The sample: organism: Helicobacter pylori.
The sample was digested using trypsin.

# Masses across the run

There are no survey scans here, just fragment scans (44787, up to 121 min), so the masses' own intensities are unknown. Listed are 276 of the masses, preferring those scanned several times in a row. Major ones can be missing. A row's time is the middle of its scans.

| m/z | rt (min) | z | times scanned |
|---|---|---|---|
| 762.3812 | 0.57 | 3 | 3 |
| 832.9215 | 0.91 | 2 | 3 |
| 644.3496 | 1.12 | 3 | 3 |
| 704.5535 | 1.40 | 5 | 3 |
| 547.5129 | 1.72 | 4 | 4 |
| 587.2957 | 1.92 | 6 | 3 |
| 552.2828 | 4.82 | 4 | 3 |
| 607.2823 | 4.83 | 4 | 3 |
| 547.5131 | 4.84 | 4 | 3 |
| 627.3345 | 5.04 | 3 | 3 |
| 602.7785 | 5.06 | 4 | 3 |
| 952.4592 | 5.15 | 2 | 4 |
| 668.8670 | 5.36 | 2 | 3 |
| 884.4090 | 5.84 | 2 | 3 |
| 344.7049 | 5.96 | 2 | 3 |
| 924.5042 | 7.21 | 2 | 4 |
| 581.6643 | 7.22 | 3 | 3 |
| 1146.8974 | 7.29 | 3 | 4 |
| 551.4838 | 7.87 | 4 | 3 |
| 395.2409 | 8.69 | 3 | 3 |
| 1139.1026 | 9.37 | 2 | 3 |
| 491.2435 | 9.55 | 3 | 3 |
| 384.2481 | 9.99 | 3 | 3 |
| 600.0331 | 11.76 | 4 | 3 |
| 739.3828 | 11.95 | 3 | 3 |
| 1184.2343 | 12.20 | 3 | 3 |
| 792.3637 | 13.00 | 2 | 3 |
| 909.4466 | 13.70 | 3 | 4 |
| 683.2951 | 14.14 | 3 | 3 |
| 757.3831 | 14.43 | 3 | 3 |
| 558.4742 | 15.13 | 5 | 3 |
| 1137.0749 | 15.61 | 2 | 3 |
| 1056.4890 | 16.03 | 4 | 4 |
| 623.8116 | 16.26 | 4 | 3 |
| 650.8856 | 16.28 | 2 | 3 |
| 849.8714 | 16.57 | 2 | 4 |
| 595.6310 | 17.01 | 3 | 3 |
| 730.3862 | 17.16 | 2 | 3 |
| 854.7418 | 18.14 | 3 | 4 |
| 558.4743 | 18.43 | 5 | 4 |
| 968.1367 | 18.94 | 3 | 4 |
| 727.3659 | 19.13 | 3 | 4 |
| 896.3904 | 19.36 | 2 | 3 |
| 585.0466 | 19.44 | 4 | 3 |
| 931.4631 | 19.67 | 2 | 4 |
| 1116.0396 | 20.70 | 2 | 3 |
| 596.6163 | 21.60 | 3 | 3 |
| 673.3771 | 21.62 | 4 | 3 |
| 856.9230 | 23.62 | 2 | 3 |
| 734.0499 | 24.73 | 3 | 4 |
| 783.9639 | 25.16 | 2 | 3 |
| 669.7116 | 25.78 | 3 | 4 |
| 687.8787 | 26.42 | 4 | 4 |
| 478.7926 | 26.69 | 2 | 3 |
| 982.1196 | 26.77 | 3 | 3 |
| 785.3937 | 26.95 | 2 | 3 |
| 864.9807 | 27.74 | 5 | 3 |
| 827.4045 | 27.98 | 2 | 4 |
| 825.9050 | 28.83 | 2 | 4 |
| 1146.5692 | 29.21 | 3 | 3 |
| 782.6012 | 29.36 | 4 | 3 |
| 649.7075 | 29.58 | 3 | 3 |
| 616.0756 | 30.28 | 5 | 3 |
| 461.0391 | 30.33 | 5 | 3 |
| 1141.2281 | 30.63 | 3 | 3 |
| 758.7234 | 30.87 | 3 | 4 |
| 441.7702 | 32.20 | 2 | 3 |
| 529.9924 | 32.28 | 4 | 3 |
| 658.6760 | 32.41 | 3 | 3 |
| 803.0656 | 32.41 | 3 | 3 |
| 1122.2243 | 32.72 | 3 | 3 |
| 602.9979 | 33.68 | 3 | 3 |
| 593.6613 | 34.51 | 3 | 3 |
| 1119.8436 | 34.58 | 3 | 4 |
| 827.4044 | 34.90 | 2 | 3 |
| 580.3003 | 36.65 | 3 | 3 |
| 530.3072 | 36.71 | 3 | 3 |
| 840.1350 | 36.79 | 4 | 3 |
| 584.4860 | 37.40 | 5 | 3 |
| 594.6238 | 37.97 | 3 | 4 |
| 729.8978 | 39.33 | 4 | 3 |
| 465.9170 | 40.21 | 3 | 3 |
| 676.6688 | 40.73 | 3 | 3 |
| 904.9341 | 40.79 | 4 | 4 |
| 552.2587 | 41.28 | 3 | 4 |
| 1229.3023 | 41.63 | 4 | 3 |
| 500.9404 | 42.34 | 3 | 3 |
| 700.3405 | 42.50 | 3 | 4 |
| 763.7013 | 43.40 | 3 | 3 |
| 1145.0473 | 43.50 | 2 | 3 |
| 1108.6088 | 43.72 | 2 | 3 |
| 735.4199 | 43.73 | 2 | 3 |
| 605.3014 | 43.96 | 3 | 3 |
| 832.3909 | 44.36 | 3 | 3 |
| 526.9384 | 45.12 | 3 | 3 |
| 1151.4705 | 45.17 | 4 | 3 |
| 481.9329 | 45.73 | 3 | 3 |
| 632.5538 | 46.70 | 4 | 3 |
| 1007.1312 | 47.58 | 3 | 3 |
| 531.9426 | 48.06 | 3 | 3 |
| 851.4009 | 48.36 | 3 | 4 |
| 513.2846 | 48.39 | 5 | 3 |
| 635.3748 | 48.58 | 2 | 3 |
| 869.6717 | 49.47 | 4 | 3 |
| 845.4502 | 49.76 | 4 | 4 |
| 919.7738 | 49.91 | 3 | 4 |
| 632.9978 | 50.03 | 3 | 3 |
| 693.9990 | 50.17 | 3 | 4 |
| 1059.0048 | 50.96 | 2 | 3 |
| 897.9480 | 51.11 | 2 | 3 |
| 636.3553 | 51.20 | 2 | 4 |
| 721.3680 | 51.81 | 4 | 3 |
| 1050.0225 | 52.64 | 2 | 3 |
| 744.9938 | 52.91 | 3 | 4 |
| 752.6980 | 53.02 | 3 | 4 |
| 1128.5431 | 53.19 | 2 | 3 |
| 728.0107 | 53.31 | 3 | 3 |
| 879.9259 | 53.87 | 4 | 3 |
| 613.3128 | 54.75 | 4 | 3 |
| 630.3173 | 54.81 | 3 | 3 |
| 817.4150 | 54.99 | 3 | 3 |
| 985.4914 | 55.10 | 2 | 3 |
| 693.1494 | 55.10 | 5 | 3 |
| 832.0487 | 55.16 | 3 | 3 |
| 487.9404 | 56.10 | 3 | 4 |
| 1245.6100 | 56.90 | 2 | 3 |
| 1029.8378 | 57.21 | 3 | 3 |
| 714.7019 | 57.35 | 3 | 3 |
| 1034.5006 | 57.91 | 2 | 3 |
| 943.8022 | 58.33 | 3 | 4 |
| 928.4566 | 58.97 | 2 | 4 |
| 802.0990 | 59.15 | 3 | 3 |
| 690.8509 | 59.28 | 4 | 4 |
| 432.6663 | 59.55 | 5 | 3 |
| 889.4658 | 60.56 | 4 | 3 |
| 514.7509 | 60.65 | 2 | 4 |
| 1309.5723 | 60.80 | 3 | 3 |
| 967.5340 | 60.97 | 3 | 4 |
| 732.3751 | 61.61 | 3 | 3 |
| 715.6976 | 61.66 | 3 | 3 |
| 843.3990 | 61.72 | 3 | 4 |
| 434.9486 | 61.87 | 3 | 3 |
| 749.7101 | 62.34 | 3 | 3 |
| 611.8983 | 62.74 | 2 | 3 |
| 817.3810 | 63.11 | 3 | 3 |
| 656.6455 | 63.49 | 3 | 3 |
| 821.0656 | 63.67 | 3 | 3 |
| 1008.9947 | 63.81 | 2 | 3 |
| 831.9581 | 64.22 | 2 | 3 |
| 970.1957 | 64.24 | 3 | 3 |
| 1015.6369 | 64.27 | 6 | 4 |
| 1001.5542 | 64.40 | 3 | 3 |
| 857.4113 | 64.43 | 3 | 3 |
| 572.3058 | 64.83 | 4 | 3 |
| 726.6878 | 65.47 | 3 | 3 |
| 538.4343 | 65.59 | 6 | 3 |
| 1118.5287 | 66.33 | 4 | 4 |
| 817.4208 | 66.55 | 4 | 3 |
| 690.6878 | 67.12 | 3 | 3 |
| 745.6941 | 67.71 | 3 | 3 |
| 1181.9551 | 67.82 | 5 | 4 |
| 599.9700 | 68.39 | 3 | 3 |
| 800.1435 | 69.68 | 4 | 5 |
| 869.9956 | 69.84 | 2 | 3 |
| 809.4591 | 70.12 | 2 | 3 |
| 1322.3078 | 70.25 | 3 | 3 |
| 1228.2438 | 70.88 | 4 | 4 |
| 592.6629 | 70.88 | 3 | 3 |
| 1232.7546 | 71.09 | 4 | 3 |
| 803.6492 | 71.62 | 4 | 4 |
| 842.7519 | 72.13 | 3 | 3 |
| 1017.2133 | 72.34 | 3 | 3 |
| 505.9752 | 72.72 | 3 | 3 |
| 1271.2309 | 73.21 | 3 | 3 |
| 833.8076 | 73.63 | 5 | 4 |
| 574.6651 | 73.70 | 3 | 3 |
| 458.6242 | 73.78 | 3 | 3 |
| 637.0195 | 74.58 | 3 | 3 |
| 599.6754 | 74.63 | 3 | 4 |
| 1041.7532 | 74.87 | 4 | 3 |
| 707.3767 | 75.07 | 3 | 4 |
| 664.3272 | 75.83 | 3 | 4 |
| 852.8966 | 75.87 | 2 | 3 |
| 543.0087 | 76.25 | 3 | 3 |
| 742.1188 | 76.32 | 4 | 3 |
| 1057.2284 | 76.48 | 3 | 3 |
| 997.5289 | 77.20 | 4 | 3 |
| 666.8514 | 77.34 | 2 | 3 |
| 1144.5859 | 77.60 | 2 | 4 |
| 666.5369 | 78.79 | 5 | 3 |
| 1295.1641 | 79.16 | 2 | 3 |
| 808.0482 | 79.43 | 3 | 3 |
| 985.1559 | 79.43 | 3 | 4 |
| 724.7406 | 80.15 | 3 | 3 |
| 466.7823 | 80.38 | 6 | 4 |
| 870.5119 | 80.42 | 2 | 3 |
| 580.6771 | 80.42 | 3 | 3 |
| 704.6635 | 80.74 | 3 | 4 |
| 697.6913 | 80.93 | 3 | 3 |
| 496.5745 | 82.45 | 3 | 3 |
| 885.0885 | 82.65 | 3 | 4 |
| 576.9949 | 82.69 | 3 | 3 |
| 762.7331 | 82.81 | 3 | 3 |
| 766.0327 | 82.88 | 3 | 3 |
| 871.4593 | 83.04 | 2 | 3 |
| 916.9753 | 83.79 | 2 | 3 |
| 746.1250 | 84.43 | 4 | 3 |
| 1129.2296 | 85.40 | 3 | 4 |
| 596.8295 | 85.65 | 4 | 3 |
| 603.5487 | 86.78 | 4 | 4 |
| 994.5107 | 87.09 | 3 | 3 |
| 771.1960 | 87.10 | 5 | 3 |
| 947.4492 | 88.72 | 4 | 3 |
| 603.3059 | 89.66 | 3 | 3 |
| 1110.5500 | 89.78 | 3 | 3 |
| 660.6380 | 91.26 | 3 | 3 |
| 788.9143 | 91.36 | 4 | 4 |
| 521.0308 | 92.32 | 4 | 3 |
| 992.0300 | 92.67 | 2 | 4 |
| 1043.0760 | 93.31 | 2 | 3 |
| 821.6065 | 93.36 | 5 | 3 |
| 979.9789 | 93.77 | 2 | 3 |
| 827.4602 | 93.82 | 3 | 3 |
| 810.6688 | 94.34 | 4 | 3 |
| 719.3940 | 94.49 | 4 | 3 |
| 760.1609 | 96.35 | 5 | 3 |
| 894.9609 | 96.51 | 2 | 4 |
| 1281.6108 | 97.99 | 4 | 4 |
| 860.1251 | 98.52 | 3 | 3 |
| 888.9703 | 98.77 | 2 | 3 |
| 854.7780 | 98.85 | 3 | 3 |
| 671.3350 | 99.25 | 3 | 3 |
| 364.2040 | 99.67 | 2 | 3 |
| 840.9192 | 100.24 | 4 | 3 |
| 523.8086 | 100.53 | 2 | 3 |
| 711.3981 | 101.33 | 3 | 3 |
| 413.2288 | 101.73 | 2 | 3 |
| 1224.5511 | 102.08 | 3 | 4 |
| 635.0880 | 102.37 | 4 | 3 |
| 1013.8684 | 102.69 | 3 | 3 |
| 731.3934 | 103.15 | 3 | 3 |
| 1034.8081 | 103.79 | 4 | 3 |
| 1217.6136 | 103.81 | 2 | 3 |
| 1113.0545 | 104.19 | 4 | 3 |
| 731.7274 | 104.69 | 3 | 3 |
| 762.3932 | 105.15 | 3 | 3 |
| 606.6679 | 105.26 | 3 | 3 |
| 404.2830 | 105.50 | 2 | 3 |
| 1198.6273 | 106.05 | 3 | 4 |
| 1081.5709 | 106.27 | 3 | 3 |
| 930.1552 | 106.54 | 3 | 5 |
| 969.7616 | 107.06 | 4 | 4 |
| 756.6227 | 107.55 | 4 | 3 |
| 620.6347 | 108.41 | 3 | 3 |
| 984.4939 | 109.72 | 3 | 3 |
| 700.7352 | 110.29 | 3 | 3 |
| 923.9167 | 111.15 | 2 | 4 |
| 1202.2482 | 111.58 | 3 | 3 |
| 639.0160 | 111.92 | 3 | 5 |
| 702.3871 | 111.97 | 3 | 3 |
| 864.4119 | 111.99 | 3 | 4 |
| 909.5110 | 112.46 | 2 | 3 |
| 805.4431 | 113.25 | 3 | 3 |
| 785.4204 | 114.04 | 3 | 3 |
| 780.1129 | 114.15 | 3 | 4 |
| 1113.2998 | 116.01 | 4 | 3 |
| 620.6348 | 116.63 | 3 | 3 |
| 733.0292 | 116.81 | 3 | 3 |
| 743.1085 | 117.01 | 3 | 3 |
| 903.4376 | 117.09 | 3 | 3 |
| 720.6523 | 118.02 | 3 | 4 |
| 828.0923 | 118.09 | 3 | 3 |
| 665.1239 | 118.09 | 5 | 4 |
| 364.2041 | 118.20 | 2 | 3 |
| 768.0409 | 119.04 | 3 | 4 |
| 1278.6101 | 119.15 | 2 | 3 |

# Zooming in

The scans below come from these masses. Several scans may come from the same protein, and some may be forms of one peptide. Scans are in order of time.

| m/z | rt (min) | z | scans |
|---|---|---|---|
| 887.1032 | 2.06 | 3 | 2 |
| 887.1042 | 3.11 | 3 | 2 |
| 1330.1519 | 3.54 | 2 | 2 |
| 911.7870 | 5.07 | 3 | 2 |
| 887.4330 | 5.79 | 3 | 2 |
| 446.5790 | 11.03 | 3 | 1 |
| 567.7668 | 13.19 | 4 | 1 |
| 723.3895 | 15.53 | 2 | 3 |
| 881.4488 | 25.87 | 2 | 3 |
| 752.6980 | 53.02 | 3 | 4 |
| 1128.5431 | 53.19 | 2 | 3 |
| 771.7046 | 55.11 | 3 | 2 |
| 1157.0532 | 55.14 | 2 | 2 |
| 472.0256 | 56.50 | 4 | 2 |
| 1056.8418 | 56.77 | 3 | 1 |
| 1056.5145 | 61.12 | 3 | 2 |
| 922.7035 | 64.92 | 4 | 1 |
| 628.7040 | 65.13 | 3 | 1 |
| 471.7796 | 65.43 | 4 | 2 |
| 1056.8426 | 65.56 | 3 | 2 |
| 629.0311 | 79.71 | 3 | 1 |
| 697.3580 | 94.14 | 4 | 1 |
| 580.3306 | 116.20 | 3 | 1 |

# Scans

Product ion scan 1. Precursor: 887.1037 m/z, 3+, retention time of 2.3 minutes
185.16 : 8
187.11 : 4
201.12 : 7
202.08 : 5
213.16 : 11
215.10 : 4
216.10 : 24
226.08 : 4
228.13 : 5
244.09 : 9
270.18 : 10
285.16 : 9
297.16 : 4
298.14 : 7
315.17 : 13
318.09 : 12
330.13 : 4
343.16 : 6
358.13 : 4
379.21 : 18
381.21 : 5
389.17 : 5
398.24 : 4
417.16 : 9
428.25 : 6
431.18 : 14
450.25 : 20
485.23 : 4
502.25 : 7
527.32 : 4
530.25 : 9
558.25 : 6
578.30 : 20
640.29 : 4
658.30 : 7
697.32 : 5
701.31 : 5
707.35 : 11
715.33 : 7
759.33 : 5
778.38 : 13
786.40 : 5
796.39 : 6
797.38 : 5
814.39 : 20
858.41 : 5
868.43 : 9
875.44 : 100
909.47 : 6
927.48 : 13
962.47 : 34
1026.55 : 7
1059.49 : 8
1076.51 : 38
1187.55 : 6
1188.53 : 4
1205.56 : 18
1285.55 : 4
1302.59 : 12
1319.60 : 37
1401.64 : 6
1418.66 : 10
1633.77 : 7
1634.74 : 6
Possible identities: {"LSDDVQGVLVSQVNENSPAEQAGFR": "99%"}
From: DegQ family serine endoprotease (HK440_03025, A0A293VDS8)
Explained peaks: y8 at 875.44 | y10 at 1076.51 | y12 at 1319.60 | y9 at 962.47 | internal SQ at 216.10 | b8 at 814.39 | y5 at 578.30 | y4 at 450.25 | y11 at 1205.56 | y3 at 379.21 | b4 at 431.18 | internal VSQ at 315.17 | y7 at 778.38 | b9 at 927.48 | internal SDD at 318.09 | internal VL at 213.16 | y6 at 707.35 | y13 at 1418.66 | internal GVL at 270.18 | b5 at 530.25 | internal SDDV at 417.16 | internal NE at 244.09 | internal VQG at 285.16 | internal VL-CO at 185.16 | y10-NH3 at 1059.49 | a5 at 502.25 | b6 at 658.30 | b3-H2O at 298.14 | b10 at 1026.55 | b2 at 201.12 | b7 at 715.33 | y15 at 1633.77 | internal DVQ at 343.16 | y13-NH3 at 1401.64 | b8-H2O at 796.39 | b9-H2O at 909.47 | internal LVSQ at 428.25 | y11-H2O at 1187.55 | y8-NH3 at 858.41 | internal VQ at 228.13 | internal NS at 202.08 | b7-H2O at 697.32 | a8 at 786.40 | internal VSQ-H2O at 297.16 | internal DDV at 330.13 | internal NE-H2O at 226.08 | internal DV at 215.10 | internal QGVL at 398.24 | b6-H2O at 640.29 | y11-NH3 at 1188.53 | internal NEN at 358.13 | internal VS at 187.11

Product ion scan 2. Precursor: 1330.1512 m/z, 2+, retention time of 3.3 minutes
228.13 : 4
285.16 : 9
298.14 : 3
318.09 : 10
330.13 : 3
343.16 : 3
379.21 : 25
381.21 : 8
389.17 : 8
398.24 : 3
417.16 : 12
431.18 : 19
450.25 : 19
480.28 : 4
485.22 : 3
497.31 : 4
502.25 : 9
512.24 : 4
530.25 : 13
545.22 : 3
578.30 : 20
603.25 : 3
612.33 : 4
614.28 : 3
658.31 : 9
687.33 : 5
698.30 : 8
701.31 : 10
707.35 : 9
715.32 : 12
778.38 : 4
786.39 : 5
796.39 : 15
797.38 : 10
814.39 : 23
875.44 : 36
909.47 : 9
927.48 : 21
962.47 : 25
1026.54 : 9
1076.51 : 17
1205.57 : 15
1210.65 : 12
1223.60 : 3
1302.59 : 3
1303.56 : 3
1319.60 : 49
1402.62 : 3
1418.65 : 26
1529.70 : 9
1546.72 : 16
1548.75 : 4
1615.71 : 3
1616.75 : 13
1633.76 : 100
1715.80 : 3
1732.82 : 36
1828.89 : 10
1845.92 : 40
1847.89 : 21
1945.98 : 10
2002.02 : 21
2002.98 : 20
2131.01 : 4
The same neutral mass as scan 1, at another charge. The peaks in common include scan 1's y7, y8, y9, y10, y11, y12, y13 and y15.
Possible identities: {"LSDDVQGVLVSQVNENSPAEQAGFR": "99%"}
From: DegQ family serine endoprotease (HK440_03025, A0A293VDS8)
Explained peaks: y15 at 1633.76 | y12 at 1319.60 | y17 at 1845.92 | y8 at 875.44 | y16 at 1732.82 | y13 at 1418.65 | y9 at 962.47 | y3 at 379.21 | b8 at 814.39 | y19 at 2002.02 | b9 at 927.48 | y5 at 578.30 | b4 at 431.18 | y4 at 450.25 | y10 at 1076.51 | y14 at 1546.72 | b8-H2O at 796.39 | y11 at 1205.57 | b5 at 530.25 | y15-NH3 at 1616.75 | b7 at 715.32 | internal SDDV at 417.16 | b8-NH3 at 797.38 | internal SDD at 318.09 | y17-NH3 at 1828.89 | a5 at 502.25 | y14-NH3 at 1529.70 | b6 at 658.31 | b10 at 1026.54 | internal VQG at 285.16 | y6 at 707.35 | b9-H2O at 909.47 | b7-NH3 at 698.30 | a7 at 687.33 | y7 at 778.38 | internal VQ at 228.13 | b5-H2O at 512.24 | internal DVQ at 343.16 | internal QGVL at 398.24 | y16-NH3 at 1715.80 | y12-NH3 at 1302.59 | b3-H2O at 298.14 | internal DDV at 330.13 | b12-H2O at 1223.60

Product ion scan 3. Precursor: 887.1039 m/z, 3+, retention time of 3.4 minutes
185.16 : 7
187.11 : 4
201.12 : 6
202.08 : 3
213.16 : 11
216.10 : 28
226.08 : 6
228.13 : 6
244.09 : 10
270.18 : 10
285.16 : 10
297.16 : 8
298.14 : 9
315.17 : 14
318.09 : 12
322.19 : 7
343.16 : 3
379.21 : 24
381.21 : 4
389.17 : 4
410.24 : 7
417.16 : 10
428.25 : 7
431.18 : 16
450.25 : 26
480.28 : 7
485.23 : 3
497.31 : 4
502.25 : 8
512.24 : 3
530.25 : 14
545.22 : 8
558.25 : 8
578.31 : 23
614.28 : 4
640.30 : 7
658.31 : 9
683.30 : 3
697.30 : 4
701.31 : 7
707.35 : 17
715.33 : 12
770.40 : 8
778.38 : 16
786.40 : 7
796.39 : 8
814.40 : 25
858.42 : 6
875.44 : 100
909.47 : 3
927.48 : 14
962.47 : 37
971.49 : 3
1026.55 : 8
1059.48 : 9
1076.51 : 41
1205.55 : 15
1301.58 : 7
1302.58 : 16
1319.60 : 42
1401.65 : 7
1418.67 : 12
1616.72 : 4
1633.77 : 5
The same precursor as scan 1. Recurring here: that scan's y6, y7, y8, y9, y10, y11, y12 and y13.
Possible identities: {"LSDDVQGVLVSQVNENSPAEQAGFR": "99%"}
From: DegQ family serine endoprotease (HK440_03025, A0A293VDS8)
Explained peaks: y8 at 875.44 | y12 at 1319.60 | y10 at 1076.51 | y9 at 962.47 | internal SQ at 216.10 | y4 at 450.25 | b8 at 814.40 | y3 at 379.21 | y5 at 578.31 | y6 at 707.35 | b4 at 431.18 | y12-NH3 at 1302.58 | y7 at 778.38 | y11 at 1205.55 | b5 at 530.25 | internal VSQ at 315.17 | b9 at 927.48 | y13 at 1418.67 | b7 at 715.33 | internal SDD at 318.09 | internal VL at 213.16 | internal SDDV at 417.16 | internal VQG at 285.16 | internal GVL at 270.18 | internal NE at 244.09 | b6 at 658.31 | b3-H2O at 298.14 | y10-NH3 at 1059.48 | b8-H2O at 796.39 | a5 at 502.25 | b10 at 1026.55 | internal VSQ-H2O at 297.16 | internal LVSQ at 428.25 | internal VL-CO at 185.16 | y13-NH3 at 1401.65 | y12-H2O at 1301.58 | y2 at 322.19 | a8 at 786.40 | b6-H2O at 640.30 | b2 at 201.12 | internal NE-H2O at 226.08 | internal VQ at 228.13 | internal VS at 187.11 | b5-H2O at 512.24 | internal DVQ at 343.16 | internal NS at 202.08 | b9-H2O at 909.47

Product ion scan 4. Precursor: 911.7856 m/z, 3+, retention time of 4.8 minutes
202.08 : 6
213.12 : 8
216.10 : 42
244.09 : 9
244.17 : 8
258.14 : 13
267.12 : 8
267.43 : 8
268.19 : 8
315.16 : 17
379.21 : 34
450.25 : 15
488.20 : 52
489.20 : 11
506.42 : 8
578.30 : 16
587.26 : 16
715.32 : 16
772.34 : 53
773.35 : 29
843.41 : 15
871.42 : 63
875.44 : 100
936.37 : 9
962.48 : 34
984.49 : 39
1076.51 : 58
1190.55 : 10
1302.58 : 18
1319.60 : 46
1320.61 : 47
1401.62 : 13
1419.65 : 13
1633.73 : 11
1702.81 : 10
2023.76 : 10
Possible identities: {"LSDDIQGVLVFQVNENSPAEQAGFR": "90%"}
From: a variant or close relative of DegQ family serine endoprotease (HK440_03025, A0A293VDS8)
Explained peaks: y8 at 875.44 | y10 at 1076.51 | y12 M+1 at 1320.61 | y12 at 1319.60 | y9 at 962.48 | y3 at 379.21 | y12-NH3 at 1302.58 | y5 at 578.30 | y4 at 450.25 | y13-NH3 at 1401.62

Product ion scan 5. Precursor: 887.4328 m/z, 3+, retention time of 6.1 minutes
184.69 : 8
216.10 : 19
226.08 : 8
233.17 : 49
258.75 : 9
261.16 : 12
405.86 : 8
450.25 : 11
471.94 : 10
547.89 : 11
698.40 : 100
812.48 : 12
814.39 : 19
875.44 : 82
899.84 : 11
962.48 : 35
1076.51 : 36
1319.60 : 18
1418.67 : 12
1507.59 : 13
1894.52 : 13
Possible identities: {"LSDDVQGVLVSQVDENSPAEQAGFR": "45%", "LSDDVQGVLVSQVNENSPAEQAGFR picked at isotope +1": "15%"}
From: DegQ family serine endoprotease (HK440_03025, A0A293VDS8) (or a close relative), if the peptide is right
Explained peaks for the first candidate: y8 at 875.44 | y10 at 1076.51 | y9 at 962.48 | b8 at 814.39 | y4 at 450.25

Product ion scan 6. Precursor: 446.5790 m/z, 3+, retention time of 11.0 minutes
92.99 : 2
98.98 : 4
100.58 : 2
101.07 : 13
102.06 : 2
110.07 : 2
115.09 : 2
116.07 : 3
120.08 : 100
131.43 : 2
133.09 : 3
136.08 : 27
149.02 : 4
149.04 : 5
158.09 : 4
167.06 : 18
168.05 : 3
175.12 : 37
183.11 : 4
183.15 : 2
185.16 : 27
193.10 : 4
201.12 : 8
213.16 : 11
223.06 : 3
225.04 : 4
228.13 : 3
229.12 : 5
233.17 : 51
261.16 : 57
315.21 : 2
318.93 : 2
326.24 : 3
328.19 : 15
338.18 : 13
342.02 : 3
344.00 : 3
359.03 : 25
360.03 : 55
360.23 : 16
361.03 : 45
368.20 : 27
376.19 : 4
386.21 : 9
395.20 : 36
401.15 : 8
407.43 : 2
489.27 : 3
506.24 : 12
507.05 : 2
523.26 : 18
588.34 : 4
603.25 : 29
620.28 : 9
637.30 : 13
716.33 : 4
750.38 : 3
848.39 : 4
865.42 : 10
Possible identities: {"FLVLDLNQGYR": "99%"}
From: DegQ family serine endoprotease (HK440_03025, A0A293VDS8)
Explained peaks: immonium F at 120.08 | b2 at 261.16 | a2 at 233.17 | y1 at 175.12 | y3 at 395.20 | immonium Y at 136.08 | internal LV-CO at 185.16 | y4 at 523.26 | b3 at 360.23 | internal VLD at 328.19 | y5 at 637.30 | y2 at 338.18 | immonium Q at 101.07 | y4-NH3 at 506.24 | internal LV at 213.16 | y7 at 865.42 | y5-NH3 at 620.28 | internal LD-CO at 201.12 | internal LD at 229.12 | b5 at 588.34 | y1-NH3 at 158.09 | y7-NH3 at 848.39 | internal LN at 228.13 | y6 at 750.38 | internal LVL at 326.24

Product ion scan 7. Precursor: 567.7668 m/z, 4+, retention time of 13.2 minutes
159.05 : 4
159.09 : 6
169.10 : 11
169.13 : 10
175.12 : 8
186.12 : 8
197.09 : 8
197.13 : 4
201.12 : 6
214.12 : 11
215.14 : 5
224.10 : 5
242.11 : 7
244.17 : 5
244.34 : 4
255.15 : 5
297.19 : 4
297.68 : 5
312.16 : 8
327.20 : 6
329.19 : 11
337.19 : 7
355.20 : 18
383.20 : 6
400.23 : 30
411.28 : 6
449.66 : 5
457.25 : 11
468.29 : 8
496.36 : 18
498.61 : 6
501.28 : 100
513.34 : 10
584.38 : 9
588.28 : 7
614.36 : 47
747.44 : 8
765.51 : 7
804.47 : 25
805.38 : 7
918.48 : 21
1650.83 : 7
Possible identities: none found

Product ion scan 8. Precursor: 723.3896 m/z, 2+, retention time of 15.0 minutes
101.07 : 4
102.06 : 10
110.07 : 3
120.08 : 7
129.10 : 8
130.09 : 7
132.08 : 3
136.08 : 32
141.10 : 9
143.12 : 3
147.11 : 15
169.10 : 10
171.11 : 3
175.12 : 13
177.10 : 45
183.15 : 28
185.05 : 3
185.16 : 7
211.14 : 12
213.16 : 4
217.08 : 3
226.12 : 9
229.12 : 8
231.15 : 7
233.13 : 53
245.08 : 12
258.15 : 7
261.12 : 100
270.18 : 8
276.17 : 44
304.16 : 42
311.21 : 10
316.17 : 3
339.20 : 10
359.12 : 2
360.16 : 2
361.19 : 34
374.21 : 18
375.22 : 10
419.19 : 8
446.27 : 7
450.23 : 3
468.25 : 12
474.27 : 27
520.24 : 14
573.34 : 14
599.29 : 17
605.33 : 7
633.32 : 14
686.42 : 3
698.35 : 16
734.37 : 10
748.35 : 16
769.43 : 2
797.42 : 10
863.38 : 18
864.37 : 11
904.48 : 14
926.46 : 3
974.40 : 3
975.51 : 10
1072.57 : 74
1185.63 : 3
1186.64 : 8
Possible identities: {"YPIPAGIEMVVEK": "99%"}
From: Large ribosomal subunit protein uL6 (rplF, P56034)
Explained peaks: b2 at 261.12 | y10 at 1072.57 | a2 at 233.13 | immonium Y at 136.08 | b3 at 374.21 | internal PAGIEM at 599.29 | y1 at 147.11 | y8 at 904.48 | immonium E at 102.06 | y3 at 375.22 | y9 at 975.51 | internal IPAG at 339.20 | y6 at 734.37 | internal PAG at 226.12 | y1-H2O at 129.10 | y5 at 605.33 | y2-H2O at 258.15 | y1-NH3 at 130.09 | y11 at 1185.63

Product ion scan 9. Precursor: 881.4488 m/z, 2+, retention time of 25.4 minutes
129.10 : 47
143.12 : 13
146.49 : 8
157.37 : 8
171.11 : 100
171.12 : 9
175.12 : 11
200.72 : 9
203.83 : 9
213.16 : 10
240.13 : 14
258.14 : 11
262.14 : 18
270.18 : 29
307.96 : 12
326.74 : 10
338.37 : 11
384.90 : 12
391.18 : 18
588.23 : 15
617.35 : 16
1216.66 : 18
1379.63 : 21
Possible identities: {"VAVLDFDNDGVLIEKD": "90%"}
From: Homoserine kinase (thrB, O25690)
Explained peaks: b2 at 171.11 | b3 at 270.18 | y12 at 1379.63 | y2 at 262.14 | y3 at 391.18 | y5 at 617.35 | internal EK-H2O at 240.13 | a2 at 143.12 | internal EK at 258.14 | internal VL at 213.16

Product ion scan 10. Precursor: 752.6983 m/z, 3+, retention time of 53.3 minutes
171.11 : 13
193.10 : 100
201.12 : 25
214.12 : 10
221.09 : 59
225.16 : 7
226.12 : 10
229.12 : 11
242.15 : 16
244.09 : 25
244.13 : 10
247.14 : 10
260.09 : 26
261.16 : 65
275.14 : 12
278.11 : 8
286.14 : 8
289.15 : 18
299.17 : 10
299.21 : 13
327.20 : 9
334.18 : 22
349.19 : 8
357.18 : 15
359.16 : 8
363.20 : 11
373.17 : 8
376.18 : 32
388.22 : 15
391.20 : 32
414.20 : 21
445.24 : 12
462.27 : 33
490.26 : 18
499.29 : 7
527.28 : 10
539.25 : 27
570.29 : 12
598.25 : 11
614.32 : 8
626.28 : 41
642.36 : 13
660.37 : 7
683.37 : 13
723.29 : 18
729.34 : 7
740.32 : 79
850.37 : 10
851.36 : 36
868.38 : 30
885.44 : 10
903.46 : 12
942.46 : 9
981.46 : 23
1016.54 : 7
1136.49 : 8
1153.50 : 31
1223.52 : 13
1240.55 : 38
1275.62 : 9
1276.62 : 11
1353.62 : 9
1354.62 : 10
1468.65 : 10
Possible identities: {"GYLGVGLQDLSGDLQNSYDNK": "99%"}
From: DegQ family serine endoprotease (HK440_03025, A0A293VDS8)
Explained peaks: a2 at 193.10 | y6 at 740.32 | y2 at 261.16 | b2 at 221.09 | y5 at 626.28 | y11 at 1240.55 | y7-NH3 at 851.36 | a5 at 462.27 | b4 at 391.20 | y3 at 376.18 | y7 at 868.38 | y4 at 539.25 | internal SGD at 260.09 | internal QD at 244.09 | internal LS at 201.12 | y8 at 981.46 | b3 at 334.18 | internal GLQD at 414.20 | b5 at 490.26 | y6-NH3 at 723.29 | internal LQ at 242.15 | internal LQD at 357.18 | y11-NH3 at 1223.52 | b7-H2O at 642.36 | internal LG at 171.11 | b9 at 903.46 | a4 at 363.20 | internal DL at 229.12 | b13 M+1 at 1276.62 | y12 M+1 at 1354.62 | y2-NH3 at 244.13 | internal GLQ at 299.17 | y13 at 1468.65 | y7-H2O at 850.37 | internal GVG at 214.12 | b9-H2O at 885.44 | internal LGVG at 327.20 | y12 at 1353.62 | b13 at 1275.62 | y10-NH3 at 1136.49 | internal GDL at 286.14 | y3-NH3 at 359.16 | internal DLSG at 373.17 | b7 at 660.37 | b10 at 1016.54

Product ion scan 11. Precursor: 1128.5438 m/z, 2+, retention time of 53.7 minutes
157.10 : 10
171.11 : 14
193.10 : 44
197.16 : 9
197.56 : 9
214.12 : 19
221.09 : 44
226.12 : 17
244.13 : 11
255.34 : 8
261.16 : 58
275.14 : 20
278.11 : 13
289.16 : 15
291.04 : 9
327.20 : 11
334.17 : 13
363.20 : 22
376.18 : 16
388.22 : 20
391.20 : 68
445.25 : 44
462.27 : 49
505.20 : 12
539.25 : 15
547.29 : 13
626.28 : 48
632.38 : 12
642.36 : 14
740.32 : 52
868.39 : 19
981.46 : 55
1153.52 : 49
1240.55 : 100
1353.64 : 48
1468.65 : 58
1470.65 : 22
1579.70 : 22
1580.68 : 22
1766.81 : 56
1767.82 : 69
Same neutral mass as scan 10, at another charge and at about the same time. Recurring here: that scan's y4, y5, y6, y7, y8, y11, y12 and y13.
Possible identities: {"GYLGVGLQDLSGDLQNSYDNK": "99%"}
From: DegQ family serine endoprotease (HK440_03025, A0A293VDS8)
Explained peaks: y11 at 1240.55 | y16 M+1 at 1767.82 | b4 at 391.20 | y2 at 261.16 | y13 at 1468.65 | y16 at 1766.81 | y8 at 981.46 | y6 at 740.32 | y10 at 1153.52 | y5 at 626.28 | y12 at 1353.64 | b2 at 221.09 | a2 at 193.10 | a4 at 363.20 | y14-NH3 at 1579.70 | internal GVG at 214.12 | y7 at 868.39 | y3 at 376.18 | y4 at 539.25 | internal LG at 171.11 | b7-H2O at 642.36 | b6 at 547.29 | b3 at 334.17 | internal LGVG at 327.20 | y2-NH3 at 244.13 | internal GV at 157.10

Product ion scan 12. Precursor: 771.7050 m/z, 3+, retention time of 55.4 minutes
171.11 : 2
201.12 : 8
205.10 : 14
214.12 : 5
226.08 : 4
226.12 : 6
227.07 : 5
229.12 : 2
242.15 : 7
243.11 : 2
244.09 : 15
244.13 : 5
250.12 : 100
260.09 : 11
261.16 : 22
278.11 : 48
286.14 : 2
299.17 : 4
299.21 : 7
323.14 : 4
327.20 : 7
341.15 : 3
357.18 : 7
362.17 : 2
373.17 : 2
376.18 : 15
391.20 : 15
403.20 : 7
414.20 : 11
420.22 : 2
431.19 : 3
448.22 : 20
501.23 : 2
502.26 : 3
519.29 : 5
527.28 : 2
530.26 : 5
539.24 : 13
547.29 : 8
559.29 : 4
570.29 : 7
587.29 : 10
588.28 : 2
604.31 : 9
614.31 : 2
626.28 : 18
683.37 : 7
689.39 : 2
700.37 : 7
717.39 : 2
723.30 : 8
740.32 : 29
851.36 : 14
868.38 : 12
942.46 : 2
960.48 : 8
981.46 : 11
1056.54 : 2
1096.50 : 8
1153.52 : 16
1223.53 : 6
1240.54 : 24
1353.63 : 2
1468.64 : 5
Relative to scan 10, this peptide measures about 57.02 Da heavier. Recurring here: that scan's y4, y5, y6, y7, y8, y11, y12 and y13. Moved by the same mass: that scan's b2 to 278.11, b3 to 391.20, b4 to 448.22, b5 to 547.29, b7 to 717.39.
Possible identities: {"(cam)-GYLGVGLQDLSGDLQNSYDNK": "65%"}
From: DegQ family serine endoprotease (HK440_03025, A0A293VDS8), if the peptide is right
Explained peaks: a2 at 250.12 | b2 at 278.11 | y6 at 740.32 | y11 at 1240.54 | y2 at 261.16 | b4 at 448.22 | y5 at 626.28 | y10 at 1153.52 | b3 at 391.20 | y3 at 376.18 | internal QD at 244.09 | y7-NH3 at 851.36 | y4 at 539.24 | y7 at 868.38 | internal SGD at 260.09 | internal GLQD at 414.20 | y8 at 981.46 | b6 at 604.31 | b9 at 960.48 | internal LS at 201.12 | y9 at 1096.50 | y6-NH3 at 723.30 | b5 at 547.29 | internal LQ at 242.15 | internal LQD at 357.18 | internal LGVG at 327.20 | y11-NH3 at 1223.53 | y2-NH3 at 244.13 | a5 at 519.29 | y13 at 1468.64 | internal GVG at 214.12 | internal GLQ at 299.17 | y12 at 1353.63 | internal QN at 243.11 | b9-H2O at 942.46 | internal GDL at 286.14 | internal DLSG at 373.17 | internal DL at 229.12 | a4 at 420.22 | b10-NH3 at 1056.54 | b7 at 717.39 | a7 at 689.39 | internal LG at 171.11

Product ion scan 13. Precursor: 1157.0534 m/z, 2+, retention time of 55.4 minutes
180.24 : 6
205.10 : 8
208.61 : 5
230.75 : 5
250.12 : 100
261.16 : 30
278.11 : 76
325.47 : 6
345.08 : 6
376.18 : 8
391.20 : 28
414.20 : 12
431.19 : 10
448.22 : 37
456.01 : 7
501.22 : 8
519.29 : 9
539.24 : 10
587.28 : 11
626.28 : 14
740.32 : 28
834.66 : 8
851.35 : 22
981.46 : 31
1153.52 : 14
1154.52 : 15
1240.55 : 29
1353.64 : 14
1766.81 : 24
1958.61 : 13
Compared with scan 10, the neutral mass is about 57.02 Da heavier. Recurring here: that scan's y2, y3, y4, y5, y6, y8, y11 and y12. Moved by the same mass: that scan's b2 to 278.11, b3 to 391.20, b4 to 448.22.
Possible identities: {"(cam)-GYLGVGLQDLSGDLQNSYDNK": "70%"}
From: DegQ family serine endoprotease (HK440_03025, A0A293VDS8), if the peptide is right
Explained peaks: a2 at 250.12 | b2 at 278.11 | b4 at 448.22 | y8 at 981.46 | y2 at 261.16 | y11 at 1240.55 | y6 at 740.32 | b3 at 391.20 | y16 at 1766.81 | y7-NH3 at 851.35 | y10 M+1 at 1154.52 | y10 at 1153.52 | y12 at 1353.64 | y5 at 626.28 | internal GLQD at 414.20 | y4 at 539.24 | y3 at 376.18

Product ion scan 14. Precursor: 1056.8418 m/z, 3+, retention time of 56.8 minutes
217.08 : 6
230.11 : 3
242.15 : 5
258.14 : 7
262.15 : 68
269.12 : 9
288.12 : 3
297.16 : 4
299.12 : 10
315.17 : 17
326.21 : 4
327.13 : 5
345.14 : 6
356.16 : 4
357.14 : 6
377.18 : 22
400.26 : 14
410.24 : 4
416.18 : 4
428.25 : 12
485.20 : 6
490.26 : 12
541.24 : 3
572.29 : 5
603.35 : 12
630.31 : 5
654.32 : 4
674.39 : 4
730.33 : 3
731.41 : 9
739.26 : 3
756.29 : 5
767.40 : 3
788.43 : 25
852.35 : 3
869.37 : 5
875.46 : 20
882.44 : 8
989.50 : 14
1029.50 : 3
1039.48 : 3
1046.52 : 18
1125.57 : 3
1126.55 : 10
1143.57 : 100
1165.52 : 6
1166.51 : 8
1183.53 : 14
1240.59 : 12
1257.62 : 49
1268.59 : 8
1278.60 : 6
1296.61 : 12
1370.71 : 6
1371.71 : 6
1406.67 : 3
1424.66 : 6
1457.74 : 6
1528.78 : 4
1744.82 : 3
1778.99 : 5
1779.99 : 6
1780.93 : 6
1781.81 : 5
Possible identities: {"SGIGIN(deam)SYENFIQTDASINPGNSGGALIDSR": "95%"}
From: DegQ family serine endoprotease (HK440_03025, A0A293VDS8)
Explained peaks: y12 at 1143.57 | y2 at 262.15 | y13 at 1257.62 | y8 at 788.43 | y3 at 377.18 | y9 at 875.46 | y11 at 1046.52 | b4 at 315.17 | y10 at 989.50 | a5 at 400.26 | b11 at 1183.53 | y4 at 490.26 | y5 at 603.35 | b12 at 1296.61 | b5 at 428.25 | y13-NH3 at 1240.59 | y12-NH3 at 1126.55 | y7 at 731.41 | internal NPG at 269.12 | b11-NH3 at 1166.51 | b3 at 258.14 | y14 M+1 at 1371.71 | y15 at 1457.74 | b13 at 1424.66 | b11-H2O at 1165.52 | internal QTD at 345.14 | b12-H2O at 1278.60 | internal TD at 217.08 | y14 at 1370.71 | y12++ at 572.29 | internal QTD-H2O at 327.13 | internal IQ at 242.15 | b7 at 630.31 | b4-H2O at 297.16 | y6 at 674.39 | internal QTDA at 416.18 | internal PGNS at 356.16 | y16 at 1528.78 | b5-H2O at 410.24 | internal TDA at 288.12 | b13-H2O at 1406.67 | internal QT at 230.11 | y12-H2O at 1125.57 | y11-NH3 at 1029.50

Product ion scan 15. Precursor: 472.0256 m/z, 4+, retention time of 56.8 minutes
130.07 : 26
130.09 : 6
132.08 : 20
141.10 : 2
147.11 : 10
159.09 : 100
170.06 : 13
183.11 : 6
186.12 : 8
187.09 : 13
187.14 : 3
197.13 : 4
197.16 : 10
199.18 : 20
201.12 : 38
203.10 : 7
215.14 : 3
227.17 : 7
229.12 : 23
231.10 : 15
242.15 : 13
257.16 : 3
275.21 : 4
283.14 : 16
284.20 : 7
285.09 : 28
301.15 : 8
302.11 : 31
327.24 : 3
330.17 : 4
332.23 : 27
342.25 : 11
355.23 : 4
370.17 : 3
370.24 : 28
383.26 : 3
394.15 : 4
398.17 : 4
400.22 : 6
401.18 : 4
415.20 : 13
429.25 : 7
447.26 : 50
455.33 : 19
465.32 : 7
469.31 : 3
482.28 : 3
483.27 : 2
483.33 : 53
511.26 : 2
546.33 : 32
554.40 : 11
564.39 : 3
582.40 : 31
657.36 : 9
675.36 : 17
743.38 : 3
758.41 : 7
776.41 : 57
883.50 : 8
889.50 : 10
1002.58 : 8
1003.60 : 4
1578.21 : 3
Possible identities: {"KAGILVWDLITEVN(deam)GKK": "99%"}
From: DegQ family serine endoprotease (HK440_03025, A0A293VDS8)
Explained peaks: immonium W at 159.09 | y7 at 776.41 | b5 at 483.33 | y4 at 447.26 | internal DL-CO at 201.12 | y5 at 546.33 | internal WD at 302.11 | b6 at 582.40 | b4 at 370.24 | y3 at 332.23 | internal DL at 229.12 | internal IL-CO at 199.18 | a5 at 455.33 | y6 at 675.36 | internal TE at 231.10 | internal WDL at 415.20 | internal AGI at 242.15 | a4 at 342.25 | a6 at 554.40 | y8 at 889.50 | y1 at 147.11 | y6-H2O at 657.36 | internal GK at 186.12 | internal N(deam)GK at 301.15 | b8 at 883.50 | y9 at 1002.58 | y4-H2O at 429.25 | internal TE-CO at 203.10 | internal GIL at 284.20 | y7-H2O at 758.41 | b5-H2O at 465.32 | internal IL at 227.17 | internal VN(deam)GK at 400.22 | y1-NH3 at 130.09 | b2-NH3 at 183.11 | internal IT-H2O at 197.13 | y2 at 275.21 | internal TEV at 330.17 | internal AGIL at 355.23 | internal VWD at 401.18 | b6-H2O at 564.39 | b3 at 257.16 | internal GILV at 383.26 | internal IT-CO at 187.14 | internal IT at 215.14

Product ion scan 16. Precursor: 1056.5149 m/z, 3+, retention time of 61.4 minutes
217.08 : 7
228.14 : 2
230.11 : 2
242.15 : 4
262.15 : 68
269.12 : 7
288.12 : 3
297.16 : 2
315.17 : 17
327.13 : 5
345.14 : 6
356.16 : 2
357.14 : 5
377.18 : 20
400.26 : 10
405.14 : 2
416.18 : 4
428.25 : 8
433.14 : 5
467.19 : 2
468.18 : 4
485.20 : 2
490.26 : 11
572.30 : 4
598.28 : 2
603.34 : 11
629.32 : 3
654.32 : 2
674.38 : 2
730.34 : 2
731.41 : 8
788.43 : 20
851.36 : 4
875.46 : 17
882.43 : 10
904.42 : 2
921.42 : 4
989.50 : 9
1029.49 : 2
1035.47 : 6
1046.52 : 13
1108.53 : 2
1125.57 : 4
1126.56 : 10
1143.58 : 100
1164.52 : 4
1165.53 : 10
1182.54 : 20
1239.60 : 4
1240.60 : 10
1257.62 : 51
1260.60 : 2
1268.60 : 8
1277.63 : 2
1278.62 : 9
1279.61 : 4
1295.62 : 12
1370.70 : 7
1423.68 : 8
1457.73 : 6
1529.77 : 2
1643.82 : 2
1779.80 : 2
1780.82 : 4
Relative to scan 14, the neutral mass is about 0.98 Da lighter. Shared peaks include scan 14's y9, y10, y11, y12, y12++, y13, y14 and y15. Moved by the same mass: that scan's b7 to 629.32, b11 to 1182.54, b12 to 1295.62, b13 to 1423.68.
Possible identities: {"SGIGINSYENFIQTDASINPGNSGGALIDSR": "99%"}
From: DegQ family serine endoprotease (HK440_03025, A0A293VDS8)
Explained peaks: y12 at 1143.58 | y2 at 262.15 | y13 at 1257.62 | y8 at 788.43 | b11 at 1182.54 | y3 at 377.18 | b4 at 315.17 | y9 at 875.46 | y11 at 1046.52 | b12 at 1295.62 | y4 at 490.26 | y5 at 603.34 | y13-NH3 at 1240.60 | a5 at 400.26 | b11-NH3 at 1165.53 | y12-NH3 at 1126.56 | y10 at 989.50 | b13 at 1423.68 | b5 at 428.25 | y7 at 731.41 | internal NPG at 269.12 | y14 at 1370.70 | internal TD at 217.08 | internal QTD at 345.14 | y15 at 1457.73 | b10 at 1035.47 | internal QTD-H2O at 327.13 | internal IQ at 242.15 | b9 at 921.42 | b17-NH3 at 1780.82 | y13-H2O at 1239.60 | b11-H2O at 1164.52 | y12-H2O at 1125.57 | y12++ at 572.30 | internal QTDA at 416.18 | internal TDA at 288.12 | b7 at 629.32 | b4-H2O at 297.16 | internal QT at 230.11 | internal PGNS at 356.16 | b17-H2O at 1779.80 | b12-H2O at 1277.63 | internal IN at 228.14 | y11-NH3 at 1029.49 | y17 at 1643.82 | y6 at 674.38 | b9-NH3 at 904.42

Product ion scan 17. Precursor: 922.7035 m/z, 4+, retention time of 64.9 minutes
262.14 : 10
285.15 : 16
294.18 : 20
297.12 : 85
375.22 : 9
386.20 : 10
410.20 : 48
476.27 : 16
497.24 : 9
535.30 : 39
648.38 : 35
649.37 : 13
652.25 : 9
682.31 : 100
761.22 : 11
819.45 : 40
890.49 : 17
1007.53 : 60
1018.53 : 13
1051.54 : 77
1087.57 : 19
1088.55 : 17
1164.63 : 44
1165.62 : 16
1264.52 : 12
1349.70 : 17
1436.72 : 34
Possible identities: {"HIQGVLGNAQSLENESFENHYLEAPNFANAVFK": "90%"}
From: tRNA (guanine-N(1)-)-methyltransferase (trmD, A0A377IPQ5)
Explained peaks: y9 at 1007.53 | b8 at 819.45 | b5 at 535.30 | b6 at 648.38 | y2 at 294.18 | b11-H2O at 1087.57 | b9 at 890.49 | b11-NH3 at 1088.55 | internal QGV at 285.15 | y6 at 649.37

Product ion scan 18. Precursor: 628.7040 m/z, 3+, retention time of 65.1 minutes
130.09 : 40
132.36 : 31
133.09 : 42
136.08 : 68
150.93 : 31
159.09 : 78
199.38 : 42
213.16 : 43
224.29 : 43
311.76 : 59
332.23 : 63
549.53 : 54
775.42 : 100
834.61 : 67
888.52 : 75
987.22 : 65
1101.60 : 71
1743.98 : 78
Relative to scan 15, the neutral mass is about 0.98 Da lighter. The peaks in common include that scan's y3. Moved by the same mass: scan 15's y7 to 775.42, y8 to 888.52.
Possible identities: {"KAGILVWDLITEVNGKK": "60%"}
From: DegQ family serine endoprotease (HK440_03025, A0A293VDS8), if the peptide is right
Explained peaks: y7 at 775.42 | immonium W at 159.09 | y8 at 888.52 | y3 at 332.23 | y1-NH3 at 130.09

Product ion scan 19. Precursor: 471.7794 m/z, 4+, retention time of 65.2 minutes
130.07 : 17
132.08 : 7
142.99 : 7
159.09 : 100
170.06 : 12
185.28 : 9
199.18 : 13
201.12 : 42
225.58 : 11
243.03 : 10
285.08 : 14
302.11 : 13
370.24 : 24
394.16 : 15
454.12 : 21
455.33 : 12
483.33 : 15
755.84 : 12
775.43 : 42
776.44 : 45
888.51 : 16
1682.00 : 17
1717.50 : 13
Relative to scan 15, this peptide measures about 0.98 Da lighter. The peaks in common include that scan's b4 and b5. Shifted by that mass: that scan's y7 to 775.43, y8 to 888.51.
Possible identities: {"KAGILVWDLITEVNGKK": "90%"}
From: DegQ family serine endoprotease (HK440_03025, A0A293VDS8)
Explained peaks: immonium W at 159.09 | y7 at 775.43 | b4 at 370.24 | y8 at 888.51 | b5 at 483.33 | internal WD at 302.11 | a5 at 455.33

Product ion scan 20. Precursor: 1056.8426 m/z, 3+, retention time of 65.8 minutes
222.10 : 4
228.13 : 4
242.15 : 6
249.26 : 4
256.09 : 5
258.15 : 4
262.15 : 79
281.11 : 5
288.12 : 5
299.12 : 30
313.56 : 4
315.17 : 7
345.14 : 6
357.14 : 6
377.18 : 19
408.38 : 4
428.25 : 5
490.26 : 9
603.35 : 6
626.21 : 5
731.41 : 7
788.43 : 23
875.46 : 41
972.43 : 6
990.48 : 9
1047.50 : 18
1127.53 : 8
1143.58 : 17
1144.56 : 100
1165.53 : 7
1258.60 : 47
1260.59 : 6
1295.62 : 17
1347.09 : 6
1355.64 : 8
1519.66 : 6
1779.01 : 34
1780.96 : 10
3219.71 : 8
The same precursor as scan 14, but 9 min later. A modification may sit on another residue here, which would move the fragments between the two sites. The peaks in common include scan 14's b5, y2, y3, y4, y5, y7, y8 and y9.
Possible identities: {"SGIGINSYENFIQTDASINPGN(deam)SGGALIDSR": "99%"}
From: DegQ family serine endoprotease (HK440_03025, A0A293VDS8)
Explained peaks: y12 at 1144.56 | y2 at 262.15 | y13 at 1258.60 | y9 at 875.46 | y8 at 788.43 | y3 at 377.18 | y11 at 1047.50 | b12 at 1295.62 | y10 at 990.48 | y4 at 490.26 | y12-NH3 at 1127.53 | b4 at 315.17 | y7 at 731.41 | b11-NH3 at 1165.53 | y5 at 603.35 | internal IQ at 242.15 | internal QTD at 345.14 | b5 at 428.25 | internal TDA at 288.12 | b3 at 258.15 | internal IN at 228.13

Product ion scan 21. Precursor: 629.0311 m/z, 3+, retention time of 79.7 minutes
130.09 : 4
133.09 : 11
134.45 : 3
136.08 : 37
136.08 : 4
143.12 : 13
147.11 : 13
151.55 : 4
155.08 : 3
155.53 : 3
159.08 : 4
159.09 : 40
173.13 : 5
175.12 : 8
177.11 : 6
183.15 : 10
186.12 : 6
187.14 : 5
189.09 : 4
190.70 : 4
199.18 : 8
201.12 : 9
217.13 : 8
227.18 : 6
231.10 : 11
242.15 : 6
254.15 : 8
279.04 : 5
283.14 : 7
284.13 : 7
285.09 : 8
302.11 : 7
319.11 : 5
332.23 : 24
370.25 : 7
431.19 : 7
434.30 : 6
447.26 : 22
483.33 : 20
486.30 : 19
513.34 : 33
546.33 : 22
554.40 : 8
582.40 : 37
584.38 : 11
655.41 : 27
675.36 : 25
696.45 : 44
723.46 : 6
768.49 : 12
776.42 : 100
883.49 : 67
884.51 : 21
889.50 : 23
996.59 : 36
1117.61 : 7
The same neutral mass as scan 15, in a different charge state, but 23 min later. Recurring here: that scan's b8, y1, y3, y4, y5, y6, y7 and y8.
Possible identities: {"KAGILVWDLITEVN(deam)GKK": "95%"}
From: DegQ family serine endoprotease (HK440_03025, A0A293VDS8)
Explained peaks: y7 at 776.42 | b8 at 883.49 | immonium W at 159.09 | b6 at 582.40 | b9 at 996.59 | y6 at 675.36 | y3 at 332.23 | y8 at 889.50 | y4 at 447.26 | y5 at 546.33 | b5 at 483.33 | y1 at 147.11 | internal TE at 231.10 | internal IL-CO at 199.18 | a6 at 554.40 | b4 at 370.25 | y10 at 1117.61 | internal WD at 302.11 | internal GK at 186.12 | internal IL at 227.18 | internal AGI at 242.15 | b4-NH3++ at 177.11 | y1-NH3 at 130.09

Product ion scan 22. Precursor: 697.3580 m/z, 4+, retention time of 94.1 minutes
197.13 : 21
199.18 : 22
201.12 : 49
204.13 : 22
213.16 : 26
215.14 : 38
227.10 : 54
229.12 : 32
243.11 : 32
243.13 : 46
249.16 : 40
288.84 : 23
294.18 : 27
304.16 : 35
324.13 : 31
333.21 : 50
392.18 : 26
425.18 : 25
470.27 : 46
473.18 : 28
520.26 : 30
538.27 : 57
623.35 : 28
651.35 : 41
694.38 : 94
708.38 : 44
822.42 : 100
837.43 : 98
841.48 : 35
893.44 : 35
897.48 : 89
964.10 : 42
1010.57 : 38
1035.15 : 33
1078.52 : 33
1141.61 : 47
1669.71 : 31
Possible identities: {"ADHTLIGGGAGQILDPEMIENALHSVK": "99%"}
From: tRNA (guanine-N(1)-)-methyltransferase (trmD, A0A377IPQ5)
Explained peaks: b9 at 822.42 | y8 at 897.48 | b5 at 538.27 | internal PE at 227.10 | y3 at 333.21 | internal LD-CO at 201.12 | y10 at 1141.61 | y4 at 470.27 | internal IE at 243.13 | b7 at 708.38 | b6 at 651.35 | y9 at 1010.57 | internal TL at 215.14 | b10 at 893.44 | b12 at 1078.52 | internal GGGA at 243.11 | internal LD at 229.12 | b3 at 324.13 | b5-H2O at 520.26 | b4 at 425.18 | internal TL-H2O at 197.13

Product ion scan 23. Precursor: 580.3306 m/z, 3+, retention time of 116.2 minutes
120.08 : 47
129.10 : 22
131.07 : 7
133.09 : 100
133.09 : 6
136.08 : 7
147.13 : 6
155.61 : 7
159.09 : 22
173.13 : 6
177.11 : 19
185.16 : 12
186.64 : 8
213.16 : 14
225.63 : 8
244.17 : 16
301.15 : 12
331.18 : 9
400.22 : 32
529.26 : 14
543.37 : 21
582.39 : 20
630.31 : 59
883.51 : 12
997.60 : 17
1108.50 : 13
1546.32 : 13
Possible identities: {"KAGILVWDLITEVN(-nh3)GK": "40%"}
From: DegQ family serine endoprotease (HK440_03025, A0A293VDS8), if the peptide is right
Explained peaks: y6 at 630.31 | b3-H2O++ at 120.08 | y4 at 400.22 | y1-H2O at 129.10 | immonium W at 159.09 | b6 at 582.39 | b4-NH3++ at 177.11 | internal LV at 213.16 | y5 at 529.26 | y3 at 301.15 | b8 at 883.51 | internal LV-CO at 185.16

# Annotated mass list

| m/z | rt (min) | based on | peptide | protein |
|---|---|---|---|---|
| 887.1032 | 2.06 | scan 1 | LSDDVQGVLVSQVNENSPAEQAGFR | DegQ family serine endoprotease (A0A293VDS8) |
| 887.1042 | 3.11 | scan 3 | LSDDVQGVLVSQVNENSPAEQAGFR | DegQ family serine endoprotease (A0A293VDS8) |
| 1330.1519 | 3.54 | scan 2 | LSDDVQGVLVSQVNENSPAEQAGFR | DegQ family serine endoprotease (A0A293VDS8) |
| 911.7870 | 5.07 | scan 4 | LSDDIQGVLVFQVNENSPAEQAGFR | a variant or close relative of DegQ family serine endoprotease (A0A293VDS8) |
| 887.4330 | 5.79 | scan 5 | LSDDVQGVLVSQVDENSPAEQAGFR (only a guess) | DegQ family serine endoprotease (A0A293VDS8) (or a close relative), if the peptide is right |
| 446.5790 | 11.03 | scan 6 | FLVLDLNQGYR | DegQ family serine endoprotease (A0A293VDS8) |
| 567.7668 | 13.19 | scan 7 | unknown | - |
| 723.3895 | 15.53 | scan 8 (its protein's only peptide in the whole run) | YPIPAGIEMVVEK | rplF (rests on one peptide) |
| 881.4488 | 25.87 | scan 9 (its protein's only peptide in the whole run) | VAVLDFDNDGVLIEKD | thrB (rests on one peptide) |
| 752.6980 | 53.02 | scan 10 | GYLGVGLQDLSGDLQNSYDNK | DegQ family serine endoprotease (A0A293VDS8) |
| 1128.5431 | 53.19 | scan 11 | GYLGVGLQDLSGDLQNSYDNK | DegQ family serine endoprotease (A0A293VDS8) |
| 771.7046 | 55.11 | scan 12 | (cam)-GYLGVGLQDLSGDLQNSYDNK (uncertain) | DegQ family serine endoprotease (A0A293VDS8), if the peptide is right |
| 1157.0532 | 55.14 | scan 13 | (cam)-GYLGVGLQDLSGDLQNSYDNK (uncertain) | DegQ family serine endoprotease (A0A293VDS8), if the peptide is right |
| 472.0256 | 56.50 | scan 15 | KAGILVWDLITEVN(deam)GKK | DegQ family serine endoprotease (A0A293VDS8) |
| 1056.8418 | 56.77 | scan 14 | SGIGIN(deam)SYENFIQTDASINPGNSGGALIDSR | DegQ family serine endoprotease (A0A293VDS8) |
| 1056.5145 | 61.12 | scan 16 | SGIGINSYENFIQTDASINPGNSGGALIDSR | DegQ family serine endoprotease (A0A293VDS8) |
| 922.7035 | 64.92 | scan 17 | HIQGVLGNAQSLENESFENHYLEAPNFANAVFK | trmD |
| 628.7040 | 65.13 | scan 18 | KAGILVWDLITEVNGKK (uncertain) | DegQ family serine endoprotease (A0A293VDS8), if the peptide is right |
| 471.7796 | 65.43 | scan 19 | KAGILVWDLITEVNGKK | DegQ family serine endoprotease (A0A293VDS8) |
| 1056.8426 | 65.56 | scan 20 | SGIGINSYENFIQTDASINPGN(deam)SGGALIDSR | DegQ family serine endoprotease (A0A293VDS8) |
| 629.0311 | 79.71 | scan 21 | KAGILVWDLITEVN(deam)GKK | DegQ family serine endoprotease (A0A293VDS8) |
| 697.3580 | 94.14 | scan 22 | ADHTLIGGGAGQILDPEMIENALHSVK | trmD |
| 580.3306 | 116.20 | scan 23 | KAGILVWDLITEVN(-nh3)GK (only a guess) | DegQ family serine endoprotease (A0A293VDS8), if the peptide is right |

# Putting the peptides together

- Scans 1, 2, 3, 4, 6, 10, 11, 14, 15, 16, 19, 20 and 21: 6 peptides of DegQ family serine endoprotease (HK440_03025, A0A293VDS8) or of its close relatives. Scans 5, 12, 13, 18 and 23 may belong here too.
- Scans 17 and 22: 2 peptides of tRNA (guanine-N(1)-)-methyltransferase (trmD, A0A377IPQ5). These scans cover residues 49-75 and 151-183 of its 229 residues.